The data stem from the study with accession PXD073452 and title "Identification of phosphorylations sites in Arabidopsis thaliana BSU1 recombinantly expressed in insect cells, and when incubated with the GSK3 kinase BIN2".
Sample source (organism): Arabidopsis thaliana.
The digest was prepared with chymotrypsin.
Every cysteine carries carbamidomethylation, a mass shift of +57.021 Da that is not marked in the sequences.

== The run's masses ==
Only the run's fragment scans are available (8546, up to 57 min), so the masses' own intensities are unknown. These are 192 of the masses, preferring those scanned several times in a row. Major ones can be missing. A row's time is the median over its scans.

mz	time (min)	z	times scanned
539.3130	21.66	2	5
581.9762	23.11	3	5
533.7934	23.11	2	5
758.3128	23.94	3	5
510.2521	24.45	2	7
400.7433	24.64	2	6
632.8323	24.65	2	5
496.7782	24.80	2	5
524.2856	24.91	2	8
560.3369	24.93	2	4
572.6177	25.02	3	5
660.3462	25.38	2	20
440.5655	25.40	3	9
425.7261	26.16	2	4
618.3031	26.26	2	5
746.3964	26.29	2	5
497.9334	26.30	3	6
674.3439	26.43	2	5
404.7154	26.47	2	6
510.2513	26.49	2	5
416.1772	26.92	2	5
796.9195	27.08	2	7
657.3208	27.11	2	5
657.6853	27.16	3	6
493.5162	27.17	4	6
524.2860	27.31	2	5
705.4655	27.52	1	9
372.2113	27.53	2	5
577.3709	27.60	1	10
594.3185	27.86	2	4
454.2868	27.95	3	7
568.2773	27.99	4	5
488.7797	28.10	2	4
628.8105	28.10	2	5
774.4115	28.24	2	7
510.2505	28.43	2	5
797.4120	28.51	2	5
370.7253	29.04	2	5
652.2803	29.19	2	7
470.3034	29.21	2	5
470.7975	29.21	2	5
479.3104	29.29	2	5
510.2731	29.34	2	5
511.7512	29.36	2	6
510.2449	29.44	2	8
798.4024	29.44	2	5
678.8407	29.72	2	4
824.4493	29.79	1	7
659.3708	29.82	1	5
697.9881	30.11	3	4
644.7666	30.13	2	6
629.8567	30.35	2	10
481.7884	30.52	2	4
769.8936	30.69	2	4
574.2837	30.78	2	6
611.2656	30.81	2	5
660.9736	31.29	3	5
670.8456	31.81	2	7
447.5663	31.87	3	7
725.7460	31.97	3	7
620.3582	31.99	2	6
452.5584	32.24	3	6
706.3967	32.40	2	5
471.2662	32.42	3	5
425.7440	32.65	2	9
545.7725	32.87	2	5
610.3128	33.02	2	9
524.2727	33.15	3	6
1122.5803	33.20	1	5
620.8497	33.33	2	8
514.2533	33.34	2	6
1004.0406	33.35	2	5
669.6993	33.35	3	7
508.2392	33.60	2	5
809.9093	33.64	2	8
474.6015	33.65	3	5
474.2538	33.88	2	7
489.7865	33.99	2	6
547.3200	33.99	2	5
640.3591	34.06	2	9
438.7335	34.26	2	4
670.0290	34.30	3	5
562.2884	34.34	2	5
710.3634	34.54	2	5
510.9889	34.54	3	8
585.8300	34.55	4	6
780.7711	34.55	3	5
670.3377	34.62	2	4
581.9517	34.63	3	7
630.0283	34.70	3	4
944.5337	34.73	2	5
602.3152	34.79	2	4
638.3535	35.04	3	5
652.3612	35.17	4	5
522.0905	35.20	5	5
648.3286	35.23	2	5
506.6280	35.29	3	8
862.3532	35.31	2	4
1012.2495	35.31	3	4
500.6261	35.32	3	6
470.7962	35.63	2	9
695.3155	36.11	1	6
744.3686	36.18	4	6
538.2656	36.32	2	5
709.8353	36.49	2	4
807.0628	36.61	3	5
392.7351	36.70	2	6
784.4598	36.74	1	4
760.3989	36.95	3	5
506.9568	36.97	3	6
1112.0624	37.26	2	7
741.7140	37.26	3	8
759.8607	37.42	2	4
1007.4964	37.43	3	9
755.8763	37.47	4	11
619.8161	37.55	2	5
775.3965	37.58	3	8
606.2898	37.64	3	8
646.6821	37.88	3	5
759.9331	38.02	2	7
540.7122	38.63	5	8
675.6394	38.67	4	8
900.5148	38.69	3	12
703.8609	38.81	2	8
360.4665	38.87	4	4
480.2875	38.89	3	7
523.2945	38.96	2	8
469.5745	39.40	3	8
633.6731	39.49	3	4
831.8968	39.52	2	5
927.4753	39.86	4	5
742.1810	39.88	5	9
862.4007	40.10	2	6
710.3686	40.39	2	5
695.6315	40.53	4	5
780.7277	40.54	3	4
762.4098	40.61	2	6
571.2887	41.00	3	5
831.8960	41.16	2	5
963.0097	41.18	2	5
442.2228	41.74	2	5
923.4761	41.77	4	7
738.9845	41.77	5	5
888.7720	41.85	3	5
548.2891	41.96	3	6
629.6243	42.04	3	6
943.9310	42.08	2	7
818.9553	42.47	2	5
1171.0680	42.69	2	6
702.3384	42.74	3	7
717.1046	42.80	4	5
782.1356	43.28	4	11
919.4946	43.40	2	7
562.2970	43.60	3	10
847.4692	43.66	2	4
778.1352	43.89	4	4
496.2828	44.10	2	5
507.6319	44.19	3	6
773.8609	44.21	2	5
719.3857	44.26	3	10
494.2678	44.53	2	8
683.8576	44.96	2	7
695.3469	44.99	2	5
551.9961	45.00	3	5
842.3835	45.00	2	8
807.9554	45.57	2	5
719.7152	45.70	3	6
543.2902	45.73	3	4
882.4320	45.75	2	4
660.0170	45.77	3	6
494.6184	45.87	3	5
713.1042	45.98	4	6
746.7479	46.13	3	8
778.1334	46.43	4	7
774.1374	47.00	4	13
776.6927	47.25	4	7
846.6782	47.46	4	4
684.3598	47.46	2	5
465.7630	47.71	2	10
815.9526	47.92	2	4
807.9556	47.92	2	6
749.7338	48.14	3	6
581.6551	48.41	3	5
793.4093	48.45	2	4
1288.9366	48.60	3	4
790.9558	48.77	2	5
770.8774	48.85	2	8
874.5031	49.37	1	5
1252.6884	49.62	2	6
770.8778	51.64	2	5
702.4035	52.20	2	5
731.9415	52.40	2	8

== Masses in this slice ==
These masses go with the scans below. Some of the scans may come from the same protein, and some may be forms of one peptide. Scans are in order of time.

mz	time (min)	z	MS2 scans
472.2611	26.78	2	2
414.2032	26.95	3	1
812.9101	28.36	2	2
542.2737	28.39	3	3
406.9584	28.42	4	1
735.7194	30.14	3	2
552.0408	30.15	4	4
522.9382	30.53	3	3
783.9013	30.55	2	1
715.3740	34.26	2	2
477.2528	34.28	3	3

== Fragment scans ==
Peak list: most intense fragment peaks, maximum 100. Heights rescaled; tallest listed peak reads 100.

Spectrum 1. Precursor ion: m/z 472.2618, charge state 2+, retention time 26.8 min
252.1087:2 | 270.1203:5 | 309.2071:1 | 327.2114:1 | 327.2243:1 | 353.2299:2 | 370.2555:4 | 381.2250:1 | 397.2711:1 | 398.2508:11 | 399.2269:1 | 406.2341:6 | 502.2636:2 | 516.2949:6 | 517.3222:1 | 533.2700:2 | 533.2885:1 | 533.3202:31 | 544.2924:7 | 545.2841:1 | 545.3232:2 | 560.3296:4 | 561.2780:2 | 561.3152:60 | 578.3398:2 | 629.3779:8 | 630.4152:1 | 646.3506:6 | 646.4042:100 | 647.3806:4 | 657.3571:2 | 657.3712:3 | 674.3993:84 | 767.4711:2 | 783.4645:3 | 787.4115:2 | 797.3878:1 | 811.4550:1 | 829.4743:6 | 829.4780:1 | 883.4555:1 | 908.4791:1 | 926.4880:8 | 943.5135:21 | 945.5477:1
Possible sequences:
  RGLAYIHN | tentative, 50%
  RGLAYLHN | tentative, 50%
Mass alone cannot separate the I and L versions.
Assigned peaks, assuming the first:
| m/z | ion |
|---|---|
| 252.11 | y2-H2O |
| 270.12 | y2 |
| 309.21 | b3-H2O |
| 327.21 | b3 |
| 370.26 | a4 |
| 381.23 | b4-NH3 |
| 398.25 | b4 |
| 406.23 | b7²⁺ |
| 533.32 | a5 |
| 544.29 | b5-NH3 |
| 561.32 | b5 |
| 646.40 | a6 |
| 657.37 | b6-NH3 |
| 674.40 | b6 |
| 783.46 | a7 |
| 787.41 | y7 |
| 811.46 | b7 |
| 943.51 | prec |

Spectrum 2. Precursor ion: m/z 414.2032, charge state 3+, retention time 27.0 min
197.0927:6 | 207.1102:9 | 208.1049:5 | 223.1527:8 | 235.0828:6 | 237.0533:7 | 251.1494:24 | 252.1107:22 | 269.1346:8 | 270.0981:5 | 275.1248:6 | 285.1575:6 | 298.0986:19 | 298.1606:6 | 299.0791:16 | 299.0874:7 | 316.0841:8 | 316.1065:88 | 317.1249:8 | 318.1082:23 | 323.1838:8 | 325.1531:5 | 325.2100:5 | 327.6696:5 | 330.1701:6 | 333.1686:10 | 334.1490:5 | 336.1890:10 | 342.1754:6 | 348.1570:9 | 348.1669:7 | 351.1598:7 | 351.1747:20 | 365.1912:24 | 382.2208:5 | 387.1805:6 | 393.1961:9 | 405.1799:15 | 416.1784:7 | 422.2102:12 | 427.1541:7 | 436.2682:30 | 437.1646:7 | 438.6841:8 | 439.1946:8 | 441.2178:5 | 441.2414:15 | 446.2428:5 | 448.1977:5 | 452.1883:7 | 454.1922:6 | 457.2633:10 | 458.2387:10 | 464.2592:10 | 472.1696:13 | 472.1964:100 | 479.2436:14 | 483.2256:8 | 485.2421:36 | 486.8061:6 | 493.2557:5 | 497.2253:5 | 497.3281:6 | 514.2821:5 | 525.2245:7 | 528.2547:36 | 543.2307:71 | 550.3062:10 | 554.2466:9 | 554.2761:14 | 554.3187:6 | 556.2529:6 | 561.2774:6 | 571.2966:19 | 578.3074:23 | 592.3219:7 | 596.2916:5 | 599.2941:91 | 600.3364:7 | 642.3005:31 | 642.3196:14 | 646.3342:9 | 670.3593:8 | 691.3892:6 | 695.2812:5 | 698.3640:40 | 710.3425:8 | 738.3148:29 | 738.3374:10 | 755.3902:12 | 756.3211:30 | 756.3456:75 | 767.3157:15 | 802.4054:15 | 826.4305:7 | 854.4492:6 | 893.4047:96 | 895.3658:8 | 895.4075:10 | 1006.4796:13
Possible sequences:
  AYIHNVAGVCH | firm, 99%
Assigned peaks:
| m/z | ion |
|---|---|
| 207.11 | a2 |
| 223.15 | internal IH-CO |
| 251.15 | internal IH |
| 252.11 | internal HN |
| 285.16 | internal NVA |
| 298.10 | y2-H2O |
| 316.11 | y2 |
| 317.12 | internal GVC |
| 342.18 | internal NVAG |
| 351.17 | internal HNV |
| 365.19 | internal IHN |
| 438.68 | y8-NH3²⁺ |
| 464.26 | internal IHNV |
| 472.20 | y4 |
| 485.24 | b4 |
| 528.25 | internal YIHN |
| 543.23 | y5 |
| 571.30 | a5 |
| 599.29 | b5 |
| 642.30 | y6 |
| 698.36 | b6 |
| 756.35 | y7 |
| 826.43 | b8 |
| 893.40 | y8 |
| 1006.48 | y9 |

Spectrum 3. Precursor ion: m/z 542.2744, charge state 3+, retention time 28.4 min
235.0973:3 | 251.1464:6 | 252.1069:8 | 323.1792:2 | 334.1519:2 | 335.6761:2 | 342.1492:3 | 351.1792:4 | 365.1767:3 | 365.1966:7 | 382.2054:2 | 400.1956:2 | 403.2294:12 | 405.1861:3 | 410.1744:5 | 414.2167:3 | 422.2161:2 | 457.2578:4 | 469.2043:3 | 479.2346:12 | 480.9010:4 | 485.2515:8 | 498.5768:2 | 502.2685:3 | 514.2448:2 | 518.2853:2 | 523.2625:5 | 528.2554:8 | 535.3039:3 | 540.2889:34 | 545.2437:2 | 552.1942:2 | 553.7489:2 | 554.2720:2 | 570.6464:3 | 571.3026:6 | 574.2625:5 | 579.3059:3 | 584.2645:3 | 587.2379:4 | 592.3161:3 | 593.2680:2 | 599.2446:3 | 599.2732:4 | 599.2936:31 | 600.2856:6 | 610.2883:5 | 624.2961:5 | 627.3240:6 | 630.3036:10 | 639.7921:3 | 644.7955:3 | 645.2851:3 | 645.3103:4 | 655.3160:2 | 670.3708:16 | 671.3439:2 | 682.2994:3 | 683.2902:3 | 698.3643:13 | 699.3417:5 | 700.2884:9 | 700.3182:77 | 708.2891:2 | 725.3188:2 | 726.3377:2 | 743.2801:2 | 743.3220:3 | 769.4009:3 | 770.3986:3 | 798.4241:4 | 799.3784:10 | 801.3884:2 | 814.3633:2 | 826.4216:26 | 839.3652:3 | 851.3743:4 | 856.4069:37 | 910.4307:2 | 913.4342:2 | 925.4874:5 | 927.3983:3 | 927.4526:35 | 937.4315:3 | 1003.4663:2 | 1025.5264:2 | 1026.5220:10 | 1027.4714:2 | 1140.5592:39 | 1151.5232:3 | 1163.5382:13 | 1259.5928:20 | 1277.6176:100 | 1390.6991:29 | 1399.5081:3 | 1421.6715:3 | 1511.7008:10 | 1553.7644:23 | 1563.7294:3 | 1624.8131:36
Against scan 2, this peptide measures about 384.21 Da heavier. The peaks in common include that scan's b4, b5, b6 and b8. Moved by the same mass: that scan's y2 to 700.32 (y5 here), y4 to 856.41 (y7 here), y5 to 927.45 (y8 here), y6 to 1026.52 (y9 here), y7 to 1140.56 (y10 here).
Possible sequences:
  AYIHNVAGVCHRDL | firm, 99%
Assigned peaks:
| m/z | ion |
|---|---|
| 252.11 | internal HN |
| 342.15 | y5-NH3²⁺ |
| 351.18 | internal HNV |
| 400.20 | y6²⁺ |
| 403.23 | y3 |
| 414.22 | internal YIH |
| 422.22 | internal HNVA |
| 457.26 | a4 |
| 485.25 | b4 |
| 523.26 | y4-NH3 |
| 528.26 | internal YIHN |
| 540.29 | y4 |
| 571.30 | a5 |
| 599.29 | b5 |
| 630.30 | y11-H2O²⁺ |
| 670.37 | a6 |
| 683.29 | y5-NH3 |
| 698.36 | b6 |
| 700.32 | y5 |
| 769.40 | b7 |
| 770.40 | b7 isotope |
| 798.42 | a8 |
| 799.38 | y6 |
| 826.42 | b8 |
| 856.41 | y7 |
| 910.43 | y8-NH3 |
| 925.49 | b9 |
| 927.45 | y8 |
| 1026.52 | y9 |
| 1140.56 | y10 |
| 1259.59 | y11-H2O |
| 1277.62 | y11 |
| 1390.70 | y12 |
| 1553.76 | y13 |

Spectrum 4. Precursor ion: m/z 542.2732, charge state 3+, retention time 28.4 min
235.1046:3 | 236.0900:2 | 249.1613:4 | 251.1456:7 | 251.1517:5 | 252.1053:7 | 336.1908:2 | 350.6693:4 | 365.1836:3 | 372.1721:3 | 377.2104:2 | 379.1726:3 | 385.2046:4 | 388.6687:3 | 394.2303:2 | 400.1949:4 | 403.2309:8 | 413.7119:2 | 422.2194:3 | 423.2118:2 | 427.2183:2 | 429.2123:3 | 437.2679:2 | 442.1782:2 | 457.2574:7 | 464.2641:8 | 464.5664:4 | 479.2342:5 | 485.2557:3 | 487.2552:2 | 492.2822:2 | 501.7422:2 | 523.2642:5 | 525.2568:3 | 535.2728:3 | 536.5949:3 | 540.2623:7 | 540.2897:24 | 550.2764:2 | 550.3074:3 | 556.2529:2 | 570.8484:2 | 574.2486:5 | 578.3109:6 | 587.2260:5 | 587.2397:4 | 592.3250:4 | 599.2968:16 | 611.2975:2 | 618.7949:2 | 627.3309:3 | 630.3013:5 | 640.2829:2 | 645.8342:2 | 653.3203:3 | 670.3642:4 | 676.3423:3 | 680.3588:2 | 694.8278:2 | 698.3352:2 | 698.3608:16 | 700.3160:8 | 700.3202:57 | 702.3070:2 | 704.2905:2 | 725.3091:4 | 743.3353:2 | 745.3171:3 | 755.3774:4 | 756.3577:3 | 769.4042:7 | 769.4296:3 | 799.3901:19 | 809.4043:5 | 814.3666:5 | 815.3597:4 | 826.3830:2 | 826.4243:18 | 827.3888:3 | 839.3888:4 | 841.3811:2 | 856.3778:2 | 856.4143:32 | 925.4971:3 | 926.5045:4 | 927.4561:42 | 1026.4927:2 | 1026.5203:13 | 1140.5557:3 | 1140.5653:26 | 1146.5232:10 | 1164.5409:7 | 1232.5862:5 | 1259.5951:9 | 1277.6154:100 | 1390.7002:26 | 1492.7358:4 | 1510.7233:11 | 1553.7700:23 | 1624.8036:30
Same precursor as scan 3 and at about the same time. Recurring here: scan 3's y6²⁺, y7, y8, y9, y10, y11, y12 and y13.
Possible sequences:
  AYIHNVAGVCHRDL | firm, 99%
Assigned peaks:
| m/z | ion |
|---|---|
| 235.10 | b2 |
| 251.15 | internal IH |
| 350.67 | y5²⁺ |
| 385.20 | b7²⁺ |
| 400.19 | y6²⁺ |
| 403.23 | y3 |
| 413.71 | b8²⁺ |
| 422.22 | internal HNVA |
| 457.26 | a4 |
| 464.26 | internal IHNV |
| 485.26 | b4 |
| 523.26 | y4-NH3 |
| 536.59 | prec-NH3³⁺ |
| 540.29 | y4 |
| 599.30 | b5 |
| 630.30 | y11-H2O²⁺ |
| 670.36 | a6 |
| 680.36 | b6-H2O |
| 698.36 | b6 |
| 700.32 | y5 |
| 769.40 | b7 |
| 799.39 | y6 |
| 809.40 | b8-NH3 |
| 826.42 | b8 |
| 839.39 | y7-NH3 |
| 856.41 | y7 |
| 925.50 | b9 |
| 927.46 | y8 |
| 1026.52 | y9 |
| 1140.56 | y10 |
| 1259.60 | y11-H2O |
| 1277.62 | y11 |
| 1390.70 | y12 |
| 1553.77 | y13 |
| 1624.80 | prec |

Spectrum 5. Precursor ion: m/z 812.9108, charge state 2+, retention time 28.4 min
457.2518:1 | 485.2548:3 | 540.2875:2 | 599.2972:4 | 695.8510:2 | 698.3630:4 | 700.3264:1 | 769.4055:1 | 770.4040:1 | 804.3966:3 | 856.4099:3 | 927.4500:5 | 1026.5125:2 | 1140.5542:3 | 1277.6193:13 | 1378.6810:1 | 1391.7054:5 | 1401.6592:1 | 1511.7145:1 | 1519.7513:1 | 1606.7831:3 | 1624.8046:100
The same neutral mass as scan 3, in a different charge state and at about the same time. Recurring here: that scan's b7, y4, y5, y7, y8, y9, y10 and y11.
Possible sequences:
  AYIHNVAGVCHRDL | firm, 99%
Assigned peaks:
| m/z | ion |
|---|---|
| 485.25 | b4 |
| 540.29 | y4 |
| 599.30 | b5 |
| 695.85 | y12²⁺ |
| 698.36 | b6 |
| 700.33 | y5 |
| 769.41 | b7 |
| 804.40 | prec-NH3²⁺ |
| 856.41 | y7 |
| 927.45 | y8 |
| 1026.51 | y9 |
| 1140.55 | y10 |
| 1277.62 | y11 |
| 1378.68 | b12 |
| 1624.80 | prec |

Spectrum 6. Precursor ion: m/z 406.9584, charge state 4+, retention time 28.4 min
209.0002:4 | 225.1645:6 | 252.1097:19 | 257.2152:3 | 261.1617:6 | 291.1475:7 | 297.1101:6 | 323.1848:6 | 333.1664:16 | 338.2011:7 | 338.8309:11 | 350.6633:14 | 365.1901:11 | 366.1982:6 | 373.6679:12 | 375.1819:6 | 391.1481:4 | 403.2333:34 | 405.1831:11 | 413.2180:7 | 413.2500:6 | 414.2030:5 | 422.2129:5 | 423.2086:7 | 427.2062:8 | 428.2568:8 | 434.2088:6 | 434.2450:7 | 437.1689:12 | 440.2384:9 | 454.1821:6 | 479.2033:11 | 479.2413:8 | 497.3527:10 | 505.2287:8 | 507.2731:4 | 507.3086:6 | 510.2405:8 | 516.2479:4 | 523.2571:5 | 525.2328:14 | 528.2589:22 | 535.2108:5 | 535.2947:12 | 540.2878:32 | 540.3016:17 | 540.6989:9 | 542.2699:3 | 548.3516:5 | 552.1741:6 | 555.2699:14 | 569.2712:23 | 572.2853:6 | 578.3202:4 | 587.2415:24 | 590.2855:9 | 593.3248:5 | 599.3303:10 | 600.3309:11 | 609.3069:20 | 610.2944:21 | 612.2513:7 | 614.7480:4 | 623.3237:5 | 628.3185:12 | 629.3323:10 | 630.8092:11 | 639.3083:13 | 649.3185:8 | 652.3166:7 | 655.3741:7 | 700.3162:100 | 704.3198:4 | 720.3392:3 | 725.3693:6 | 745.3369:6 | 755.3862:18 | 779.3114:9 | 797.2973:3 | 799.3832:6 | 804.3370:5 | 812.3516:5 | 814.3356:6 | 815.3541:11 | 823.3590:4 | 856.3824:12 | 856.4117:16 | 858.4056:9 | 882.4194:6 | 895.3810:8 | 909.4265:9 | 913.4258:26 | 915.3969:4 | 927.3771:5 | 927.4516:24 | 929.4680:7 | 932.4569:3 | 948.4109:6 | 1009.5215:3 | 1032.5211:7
Same neutral mass as scan 5, at another charge and at about the same time. The peaks in common include that scan's y4, y5, y7 and y8.
Possible sequences:
  AYIHNVAGVCHRDL | firm, 99%
Assigned peaks:
| m/z | ion |
|---|---|
| 291.15 | b5-H2O²⁺ |
| 350.66 | y5²⁺ |
| 365.19 | internal IHN |
| 403.23 | y3 |
| 422.21 | internal HNVA |
| 523.26 | y4-NH3 |
| 528.26 | internal YIHN |
| 540.29 | y4 |
| 542.27 | prec³⁺ |
| 630.81 | y11-NH3²⁺ |
| 639.31 | y11²⁺ |
| 700.32 | y5 |
| 799.38 | y6 |
| 856.41 | y7 |
| 909.43 | y8-H2O |
| 927.45 | y8 |

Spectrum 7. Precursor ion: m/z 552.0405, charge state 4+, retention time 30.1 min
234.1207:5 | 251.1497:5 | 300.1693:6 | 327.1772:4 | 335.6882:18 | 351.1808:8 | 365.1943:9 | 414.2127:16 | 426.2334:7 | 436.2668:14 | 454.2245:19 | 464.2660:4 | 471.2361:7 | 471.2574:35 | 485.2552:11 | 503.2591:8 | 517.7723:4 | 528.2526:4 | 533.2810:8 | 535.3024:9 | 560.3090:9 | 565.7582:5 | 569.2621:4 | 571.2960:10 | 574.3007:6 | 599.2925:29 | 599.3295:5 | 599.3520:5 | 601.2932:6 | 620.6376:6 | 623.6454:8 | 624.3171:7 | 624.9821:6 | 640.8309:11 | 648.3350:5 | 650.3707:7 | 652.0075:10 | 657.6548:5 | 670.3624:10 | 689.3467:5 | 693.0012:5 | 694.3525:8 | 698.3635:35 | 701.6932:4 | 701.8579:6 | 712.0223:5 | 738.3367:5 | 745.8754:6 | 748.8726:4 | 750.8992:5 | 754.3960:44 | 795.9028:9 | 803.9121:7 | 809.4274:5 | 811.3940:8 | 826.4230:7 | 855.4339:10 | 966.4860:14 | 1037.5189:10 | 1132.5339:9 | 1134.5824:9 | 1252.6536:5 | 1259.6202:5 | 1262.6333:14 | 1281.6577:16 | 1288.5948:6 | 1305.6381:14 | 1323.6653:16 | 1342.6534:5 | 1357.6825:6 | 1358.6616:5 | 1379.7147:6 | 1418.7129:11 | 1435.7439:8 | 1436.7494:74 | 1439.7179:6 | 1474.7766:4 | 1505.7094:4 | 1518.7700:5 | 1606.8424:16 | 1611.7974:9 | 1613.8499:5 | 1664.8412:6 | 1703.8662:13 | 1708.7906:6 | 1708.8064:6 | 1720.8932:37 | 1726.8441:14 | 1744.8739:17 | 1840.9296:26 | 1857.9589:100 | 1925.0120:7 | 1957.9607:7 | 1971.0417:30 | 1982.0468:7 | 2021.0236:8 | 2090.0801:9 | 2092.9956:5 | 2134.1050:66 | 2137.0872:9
Against scan 5, the neutral mass is about 580.33 Da heavier. Recurring here: scan 5's b4, b5 and b6. Shifted by that mass: that scan's y7 to 1436.75 (y12 here), y9 to 1606.84 (y14 here), y10 to 1720.89 (y15 here), y11 to 1857.96 (y16 here).
Possible sequences:
  AYIHNVAGVCHRDLKPQNL | firm, 99%
Assigned peaks:
| m/z | ion |
|---|---|
| 234.12 | b4-H2O²⁺ |
| 251.15 | internal IH |
| 351.18 | internal HNV |
| 365.19 | internal IHN |
| 414.21 | internal YIH |
| 454.22 | y4-NH3 |
| 464.27 | internal IHNV |
| 471.26 | y4 |
| 485.26 | b4 |
| 503.26 | y13³⁺ |
| 571.30 | a5 |
| 574.30 | y15³⁺ |
| 599.29 | b5 |
| 599.35 | y5 |
| 640.83 | y10²⁺ |
| 698.36 | b6 |
| 745.88 | y13-NH3²⁺ |
| 754.40 | y13²⁺ |
| 803.91 | b14²⁺ |
| 826.42 | b8 |
| 1037.52 | b18²⁺ |
| 1262.63 | y10-H2O |
| 1379.71 | y11 |
| 1418.71 | y12-H2O |
| 1436.75 | y12 |
| 1606.84 | y14 |
| 1703.87 | y15-NH3 |
| 1720.89 | y15 |
| 1840.93 | y16-NH3 |
| 1857.96 | y16 |
| 1971.04 | y17 |
| 2134.11 | y18 |

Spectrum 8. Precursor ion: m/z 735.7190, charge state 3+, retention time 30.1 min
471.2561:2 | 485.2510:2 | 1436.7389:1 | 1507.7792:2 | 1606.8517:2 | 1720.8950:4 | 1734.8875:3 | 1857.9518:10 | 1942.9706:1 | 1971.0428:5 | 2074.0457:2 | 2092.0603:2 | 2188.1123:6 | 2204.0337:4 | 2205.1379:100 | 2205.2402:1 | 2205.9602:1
Same neutral mass as scan 7, at another charge and at about the same time. The peaks in common include scan 7's b4, y4, y12, y14, y15, y16 and y17.
Possible sequences:
  AYIHNVAGVCHRDLKPQNL | good, 90%
Assigned peaks:
| m/z | ion |
|---|---|
| 471.26 | y4 |
| 485.25 | b4 |
| 1436.74 | y12 |
| 1507.78 | y13 |
| 1606.85 | y14 |
| 1720.90 | y15 |
| 1734.89 | b15 |
| 1857.95 | y16 |
| 1942.97 | b17-NH3 |
| 1971.04 | y17 |
| 2074.05 | b18 |
| 2205.14 | prec |

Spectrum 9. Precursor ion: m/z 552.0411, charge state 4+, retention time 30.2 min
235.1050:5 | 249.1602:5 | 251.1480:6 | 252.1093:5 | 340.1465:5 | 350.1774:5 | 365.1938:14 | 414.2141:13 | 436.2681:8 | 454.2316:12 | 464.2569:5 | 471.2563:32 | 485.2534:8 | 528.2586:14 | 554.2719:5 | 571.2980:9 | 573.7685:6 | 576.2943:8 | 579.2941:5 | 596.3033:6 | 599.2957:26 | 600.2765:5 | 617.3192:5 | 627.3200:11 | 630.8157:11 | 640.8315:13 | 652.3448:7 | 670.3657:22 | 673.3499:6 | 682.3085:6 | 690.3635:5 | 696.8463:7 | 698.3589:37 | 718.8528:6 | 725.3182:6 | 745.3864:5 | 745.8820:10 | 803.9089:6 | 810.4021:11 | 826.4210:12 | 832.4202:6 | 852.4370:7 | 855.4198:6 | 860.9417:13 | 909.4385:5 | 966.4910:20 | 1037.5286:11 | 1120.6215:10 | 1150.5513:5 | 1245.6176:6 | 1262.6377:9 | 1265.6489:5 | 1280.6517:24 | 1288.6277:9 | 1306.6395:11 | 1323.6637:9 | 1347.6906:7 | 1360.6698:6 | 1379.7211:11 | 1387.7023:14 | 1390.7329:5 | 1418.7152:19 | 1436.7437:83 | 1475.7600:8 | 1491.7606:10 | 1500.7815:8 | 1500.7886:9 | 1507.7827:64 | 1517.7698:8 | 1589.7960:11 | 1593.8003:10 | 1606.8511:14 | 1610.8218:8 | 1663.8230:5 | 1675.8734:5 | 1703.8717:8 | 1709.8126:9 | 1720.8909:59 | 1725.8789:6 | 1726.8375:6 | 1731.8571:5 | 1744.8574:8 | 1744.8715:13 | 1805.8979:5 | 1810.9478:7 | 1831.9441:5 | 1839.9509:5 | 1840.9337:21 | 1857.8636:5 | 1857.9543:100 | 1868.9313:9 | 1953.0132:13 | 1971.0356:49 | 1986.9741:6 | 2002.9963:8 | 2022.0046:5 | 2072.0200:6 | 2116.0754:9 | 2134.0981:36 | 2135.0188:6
Same neutral mass as scan 8, in a different charge state and at about the same time. Recurring here: scan 8's b4, y4, y12, y13, y14, y15, y16 and y17.
Possible sequences:
  AYIHNVAGVCHRDLKPQNL | firm, 99%
Assigned peaks:
| m/z | ion |
|---|---|
| 235.11 | b2 |
| 251.15 | internal IH |
| 252.11 | internal HN |
| 365.19 | internal IHN |
| 414.21 | internal YIH |
| 454.23 | y4-NH3 |
| 471.26 | y4 |
| 485.25 | b4 |
| 528.26 | internal YIHN |
| 571.30 | a5 |
| 599.30 | b5 |
| 640.83 | y10²⁺ |
| 670.37 | a6 |
| 690.36 | y11²⁺ |
| 698.36 | b6 |
| 745.39 | y13-H2O²⁺ |
| 745.88 | y13-NH3²⁺ |
| 826.42 | b8 |
| 852.44 | y15-NH3²⁺ |
| 860.94 | y15²⁺ |
| 1037.53 | b18²⁺ |
| 1120.62 | y9 |
| 1262.64 | y10-H2O |
| 1280.65 | y10 |
| 1360.67 | b12-H2O |
| 1379.72 | y11 |
| 1436.74 | y12 |
| 1507.78 | y13 |
| 1606.85 | y14 |
| 1703.87 | y15-NH3 |
| 1720.89 | y15 |
| 1831.94 | b16 |
| 1839.95 | y16-H2O |
| 1840.93 | y16-NH3 |
| 1857.95 | y16 |
| 1953.01 | y17-H2O |
| 1971.04 | y17 |
| 2116.08 | y18-H2O |
| 2134.10 | y18 |

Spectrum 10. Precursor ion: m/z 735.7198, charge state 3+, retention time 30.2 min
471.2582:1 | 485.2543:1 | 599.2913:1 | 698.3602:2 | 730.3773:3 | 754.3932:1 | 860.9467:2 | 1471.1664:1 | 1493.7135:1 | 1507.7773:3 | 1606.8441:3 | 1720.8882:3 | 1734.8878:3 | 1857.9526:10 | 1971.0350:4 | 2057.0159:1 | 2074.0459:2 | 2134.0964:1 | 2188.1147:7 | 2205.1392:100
Same neutral mass as scan 9, at another charge and at about the same time. Recurring here: that scan's y4, y13, y14, y15, y15²⁺, y16, y17 and y18.
Possible sequences:
  AYIHNVAGVCHRDLKPQNL | firm, 99%
Assigned peaks:
| m/z | ion |
|---|---|
| 471.26 | y4 |
| 485.25 | b4 |
| 599.29 | b5 |
| 698.36 | b6 |
| 754.39 | y13²⁺ |
| 860.95 | y15²⁺ |
| 1493.71 | b13 |
| 1507.78 | y13 |
| 1606.84 | y14 |
| 1720.89 | y15 |
| 1734.89 | b15 |
| 1857.95 | y16 |
| 1971.04 | y17 |
| 2057.02 | b18-NH3 |
| 2074.05 | b18 |
| 2134.10 | y18 |
| 2205.14 | prec |

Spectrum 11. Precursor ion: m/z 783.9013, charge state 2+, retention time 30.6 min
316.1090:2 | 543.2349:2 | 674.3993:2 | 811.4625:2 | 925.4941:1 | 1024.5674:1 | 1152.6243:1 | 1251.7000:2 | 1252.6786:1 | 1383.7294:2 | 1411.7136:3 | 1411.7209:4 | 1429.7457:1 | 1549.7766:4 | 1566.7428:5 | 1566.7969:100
Against scan 2, this peptide measures about 326.20 Da heavier. Shared peaks include that scan's y2 and y5. Moved by the same mass: that scan's b5 to 925.49 (b8 here), b6 to 1024.57 (b9 here), b8 to 1152.62 (b11 here).
Possible sequences:
  RGLAYIHNVAGVCH | good, 90%
Assigned peaks:
| m/z | ion |
|---|---|
| 316.11 | y2 |
| 543.23 | y5 |
| 674.40 | b6 |
| 811.46 | b7 |
| 925.49 | b8 |
| 1024.57 | b9 |
| 1152.62 | b11 |
| 1251.70 | b12 |
| 1383.73 | a13 |
| 1411.72 | b13 |
| 1566.80 | prec |

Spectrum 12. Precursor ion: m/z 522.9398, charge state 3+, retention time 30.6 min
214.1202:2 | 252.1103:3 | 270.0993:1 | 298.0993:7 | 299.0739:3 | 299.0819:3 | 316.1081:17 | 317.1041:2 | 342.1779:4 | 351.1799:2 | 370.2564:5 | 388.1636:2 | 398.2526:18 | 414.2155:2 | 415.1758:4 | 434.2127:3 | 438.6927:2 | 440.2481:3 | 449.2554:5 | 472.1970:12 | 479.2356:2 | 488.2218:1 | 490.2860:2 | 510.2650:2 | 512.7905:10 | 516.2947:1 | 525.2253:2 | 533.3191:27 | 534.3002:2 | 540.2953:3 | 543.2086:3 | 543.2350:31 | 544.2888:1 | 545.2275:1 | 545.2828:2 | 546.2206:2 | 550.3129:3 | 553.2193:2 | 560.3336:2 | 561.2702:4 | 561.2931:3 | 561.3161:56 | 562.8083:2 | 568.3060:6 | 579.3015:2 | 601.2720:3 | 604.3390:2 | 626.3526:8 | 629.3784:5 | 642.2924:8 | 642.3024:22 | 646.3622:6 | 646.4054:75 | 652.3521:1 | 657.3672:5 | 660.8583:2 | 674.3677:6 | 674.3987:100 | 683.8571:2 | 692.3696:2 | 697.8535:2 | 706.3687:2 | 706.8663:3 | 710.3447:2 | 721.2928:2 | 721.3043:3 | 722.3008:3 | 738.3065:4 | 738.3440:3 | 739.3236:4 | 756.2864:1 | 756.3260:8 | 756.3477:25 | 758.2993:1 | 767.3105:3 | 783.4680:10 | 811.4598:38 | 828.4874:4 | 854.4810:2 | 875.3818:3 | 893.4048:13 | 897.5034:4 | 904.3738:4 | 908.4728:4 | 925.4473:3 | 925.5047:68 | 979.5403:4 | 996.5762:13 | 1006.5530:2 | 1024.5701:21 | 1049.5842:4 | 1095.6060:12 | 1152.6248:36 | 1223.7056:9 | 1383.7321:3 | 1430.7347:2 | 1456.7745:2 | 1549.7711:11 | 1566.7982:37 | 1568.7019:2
Same neutral mass as scan 11, in a different charge state and at about the same time. The peaks in common include scan 11's b6, b7, b8, b9, b11, y2 and y5.
Possible sequences:
  RGLAYIHNVAGVCH | firm, 99%
Assigned peaks:
| m/z | ion |
|---|---|
| 214.12 | internal NV |
| 252.11 | internal HN |
| 298.10 | y2-H2O |
| 316.11 | y2 |
| 342.18 | internal NVAG |
| 351.18 | internal HNV |
| 370.26 | a4 |
| 388.16 | internal AGVC |
| 398.25 | b4 |
| 414.22 | internal YIH |
| 415.18 | y3 |
| 438.69 | y8-NH3²⁺ |
| 472.20 | y4 |
| 512.79 | b9²⁺ |
| 533.32 | a5 |
| 543.24 | y5 |
| 544.29 | b5-NH3 |
| 561.32 | b5 |
| 568.31 | b11-NH3²⁺ |
| 626.35 | b12²⁺ |
| 642.30 | y6 |
| 646.41 | a6 |
| 657.37 | b6-NH3 |
| 674.40 | b6 |
| 697.85 | b13-NH3²⁺ |
| 706.37 | b13²⁺ |
| 706.87 | b13²⁺ isotope |
| 739.32 | y7-NH3 |
| 756.35 | y7 |
| 783.47 | a7 |
| 811.46 | b7 |
| 893.40 | y8 |
| 897.50 | a8 |
| 908.47 | b8-NH3 |
| 925.50 | b8 |
| 996.58 | a9 |
| 1006.55 | b9-H2O |
| 1024.57 | b9 |
| 1095.61 | b10 |
| 1152.62 | b11 |
| 1566.80 | prec |

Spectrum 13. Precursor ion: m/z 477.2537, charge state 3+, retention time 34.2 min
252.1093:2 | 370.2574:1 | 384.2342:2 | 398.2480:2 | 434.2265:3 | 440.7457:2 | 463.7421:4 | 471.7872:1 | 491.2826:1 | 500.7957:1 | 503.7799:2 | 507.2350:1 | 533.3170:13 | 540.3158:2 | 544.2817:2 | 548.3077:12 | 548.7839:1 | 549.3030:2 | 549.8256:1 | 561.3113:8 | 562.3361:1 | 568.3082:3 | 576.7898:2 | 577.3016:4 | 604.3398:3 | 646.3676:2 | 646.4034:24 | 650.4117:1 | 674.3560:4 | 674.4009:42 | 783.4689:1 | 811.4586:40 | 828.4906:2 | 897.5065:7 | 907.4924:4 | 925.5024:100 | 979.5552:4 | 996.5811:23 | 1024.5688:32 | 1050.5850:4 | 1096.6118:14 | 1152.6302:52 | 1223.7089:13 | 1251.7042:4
Relative to scan 11, the neutral mass is about 137.05 Da lighter. The peaks in common include that scan's b6, b7, b8, b9, b11 and b12.
Possible sequences:
  RGLAYIHNVAGVC | firm, 99%
Assigned peaks:
| m/z | ion |
|---|---|
| 252.11 | internal HN |
| 370.26 | a4 |
| 398.25 | b4 |
| 503.78 | b9-H2O²⁺ |
| 533.32 | a5 |
| 548.31 | b10²⁺ |
| 561.31 | b5 |
| 568.31 | b11-NH3²⁺ |
| 646.40 | a6 |
| 674.40 | b6 |
| 783.47 | a7 |
| 811.46 | b7 |
| 897.51 | a8 |
| 907.49 | b8-H2O |
| 925.50 | b8 |
| 996.58 | a9 |
| 1024.57 | b9 |
| 1152.63 | b11 |
| 1223.71 | a12 |
| 1251.70 | b12 |

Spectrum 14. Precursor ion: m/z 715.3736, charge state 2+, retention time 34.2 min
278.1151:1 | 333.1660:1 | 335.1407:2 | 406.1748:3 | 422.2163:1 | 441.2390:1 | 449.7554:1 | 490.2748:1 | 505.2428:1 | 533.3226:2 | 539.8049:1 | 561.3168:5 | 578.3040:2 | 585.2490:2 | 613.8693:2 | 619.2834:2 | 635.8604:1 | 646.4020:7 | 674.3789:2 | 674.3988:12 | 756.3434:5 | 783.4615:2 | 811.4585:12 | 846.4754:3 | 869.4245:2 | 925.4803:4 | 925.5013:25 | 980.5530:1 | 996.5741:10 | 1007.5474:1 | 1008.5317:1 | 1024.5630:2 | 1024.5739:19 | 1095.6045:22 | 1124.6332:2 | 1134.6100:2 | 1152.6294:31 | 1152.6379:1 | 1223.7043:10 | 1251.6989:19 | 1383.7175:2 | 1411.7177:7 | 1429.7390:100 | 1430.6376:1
The same neutral mass as scan 13, in a different charge state and at about the same time. Shared peaks include scan 13's b5, b6, b7, b8, b9, b11 and b12.
Possible sequences:
  RGLAYIHNVAGVC | firm, 99%
Assigned peaks:
| m/z | ion |
|---|---|
| 278.12 | y2 |
| 335.14 | y3 |
| 406.17 | y4 |
| 422.22 | internal HNVA |
| 505.24 | y5 |
| 533.32 | a5 |
| 561.32 | b5 |
| 619.28 | y6 |
| 646.40 | a6 |
| 674.40 | b6 |
| 756.34 | y7 |
| 783.46 | a7 |
| 811.46 | b7 |
| 869.42 | y8 |
| 925.50 | b8 |
| 996.57 | a9 |
| 1007.55 | b9-NH3 |
| 1024.57 | b9 |
| 1095.60 | b10 |
| 1124.63 | a11 |
| 1134.61 | b11-H2O |
| 1152.63 | b11 |
| 1223.70 | a12 |
| 1251.70 | b12 |
| 1429.74 | prec |

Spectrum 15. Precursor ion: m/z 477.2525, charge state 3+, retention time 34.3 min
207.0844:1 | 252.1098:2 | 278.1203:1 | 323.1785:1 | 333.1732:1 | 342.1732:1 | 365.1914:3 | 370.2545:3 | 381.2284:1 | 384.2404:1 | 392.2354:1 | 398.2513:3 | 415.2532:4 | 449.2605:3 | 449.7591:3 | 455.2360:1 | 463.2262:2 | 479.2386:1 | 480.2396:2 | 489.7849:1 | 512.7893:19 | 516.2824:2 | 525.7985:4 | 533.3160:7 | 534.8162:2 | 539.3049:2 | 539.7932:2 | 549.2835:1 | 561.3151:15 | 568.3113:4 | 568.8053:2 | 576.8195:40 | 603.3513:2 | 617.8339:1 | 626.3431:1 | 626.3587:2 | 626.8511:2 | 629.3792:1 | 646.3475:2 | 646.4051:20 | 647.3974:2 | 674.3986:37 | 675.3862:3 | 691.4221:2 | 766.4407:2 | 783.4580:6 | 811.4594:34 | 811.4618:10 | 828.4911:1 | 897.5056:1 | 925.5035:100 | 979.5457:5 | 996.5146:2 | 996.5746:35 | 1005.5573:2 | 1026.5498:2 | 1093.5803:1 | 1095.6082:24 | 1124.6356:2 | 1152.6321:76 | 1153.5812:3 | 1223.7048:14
The same neutral mass as scan 14, in a different charge state and at about the same time. Recurring here: scan 14's b5, b6, b7, b8, b10, b11 and y2.
Possible sequences:
  RGLAYIHNVAGVC | firm, 99%
Assigned peaks:
| m/z | ion |
|---|---|
| 252.11 | internal HN |
| 278.12 | y2 |
| 365.19 | internal IHN |
| 370.25 | a4 |
| 381.23 | b4-NH3 |
| 398.25 | b4 |
| 512.79 | b9²⁺ |
| 539.30 | b10-H2O²⁺ |
| 539.79 | b10-NH3²⁺ |
| 561.32 | b5 |
| 568.31 | b11-NH3²⁺ |
| 576.82 | b11²⁺ |
| 617.83 | b12-NH3²⁺ |
| 626.36 | b12²⁺ |
| 646.41 | a6 |
| 674.40 | b6 |
| 811.46 | b7 |
| 897.51 | a8 |
| 925.50 | b8 |
| 1095.61 | b10 |
| 1124.64 | a11 |
| 1152.63 | b11 |

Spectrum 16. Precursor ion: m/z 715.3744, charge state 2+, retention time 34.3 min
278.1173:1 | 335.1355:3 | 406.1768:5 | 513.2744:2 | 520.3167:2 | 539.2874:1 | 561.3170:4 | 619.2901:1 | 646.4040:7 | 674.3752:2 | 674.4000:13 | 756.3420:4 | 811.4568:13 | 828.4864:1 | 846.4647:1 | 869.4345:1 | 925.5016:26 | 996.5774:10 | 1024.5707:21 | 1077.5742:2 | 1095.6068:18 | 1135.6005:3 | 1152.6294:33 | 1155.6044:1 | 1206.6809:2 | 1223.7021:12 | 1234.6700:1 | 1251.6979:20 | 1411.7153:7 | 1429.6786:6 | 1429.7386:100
The same neutral mass as scan 15, at another charge and at about the same time. The peaks in common include that scan's b5, b6, b7, b8, b10, b11 and y2.
Possible sequences:
  RGLAYIHNVAGVC | firm, 99%
Assigned peaks:
| m/z | ion |
|---|---|
| 278.12 | y2 |
| 335.14 | y3 |
| 406.18 | y4 |
| 561.32 | b5 |
| 619.29 | y6 |
| 646.40 | a6 |
| 674.40 | b6 |
| 756.34 | y7 |
| 811.46 | b7 |
| 869.43 | y8 |
| 925.50 | b8 |
| 996.58 | a9 |
| 1024.57 | b9 |
| 1095.61 | b10 |
| 1135.60 | b11-NH3 |
| 1152.63 | b11 |
| 1223.70 | a12 |
| 1234.67 | b12-NH3 |
| 1251.70 | b12 |
| 1429.74 | prec |

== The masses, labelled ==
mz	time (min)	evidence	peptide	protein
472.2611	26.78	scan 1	RGLAYIHN (I or L uncertain)	ASK7 (or a close relative)
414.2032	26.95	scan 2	AYIHNVAGVCH	ASK7
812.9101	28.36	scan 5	AYIHNVAGVCHRDL	ASK7
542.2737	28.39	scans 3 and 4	AYIHNVAGVCHRDL	ASK7
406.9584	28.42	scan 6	AYIHNVAGVCHRDL	ASK7
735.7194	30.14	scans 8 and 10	AYIHNVAGVCHRDLKPQNL	ASK7
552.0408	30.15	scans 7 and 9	AYIHNVAGVCHRDLKPQNL	ASK7
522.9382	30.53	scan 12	RGLAYIHNVAGVCH	ASK7
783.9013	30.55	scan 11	RGLAYIHNVAGVCH	ASK7
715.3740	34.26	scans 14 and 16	RGLAYIHNVAGVC	ASK7
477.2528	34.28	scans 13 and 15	RGLAYIHNVAGVC	ASK7

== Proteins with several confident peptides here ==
- Scans 1, 2, 3, 4, 5, 6, 7, 8, 9, 10, 11, 12, 13, 14, 15 and 16: 6 peptides of Shaggy-related protein kinase eta (ASK7, Q39011). These scans cover residues 150-171 of its 380 residues. 1 of the peptides could also come from a close relative.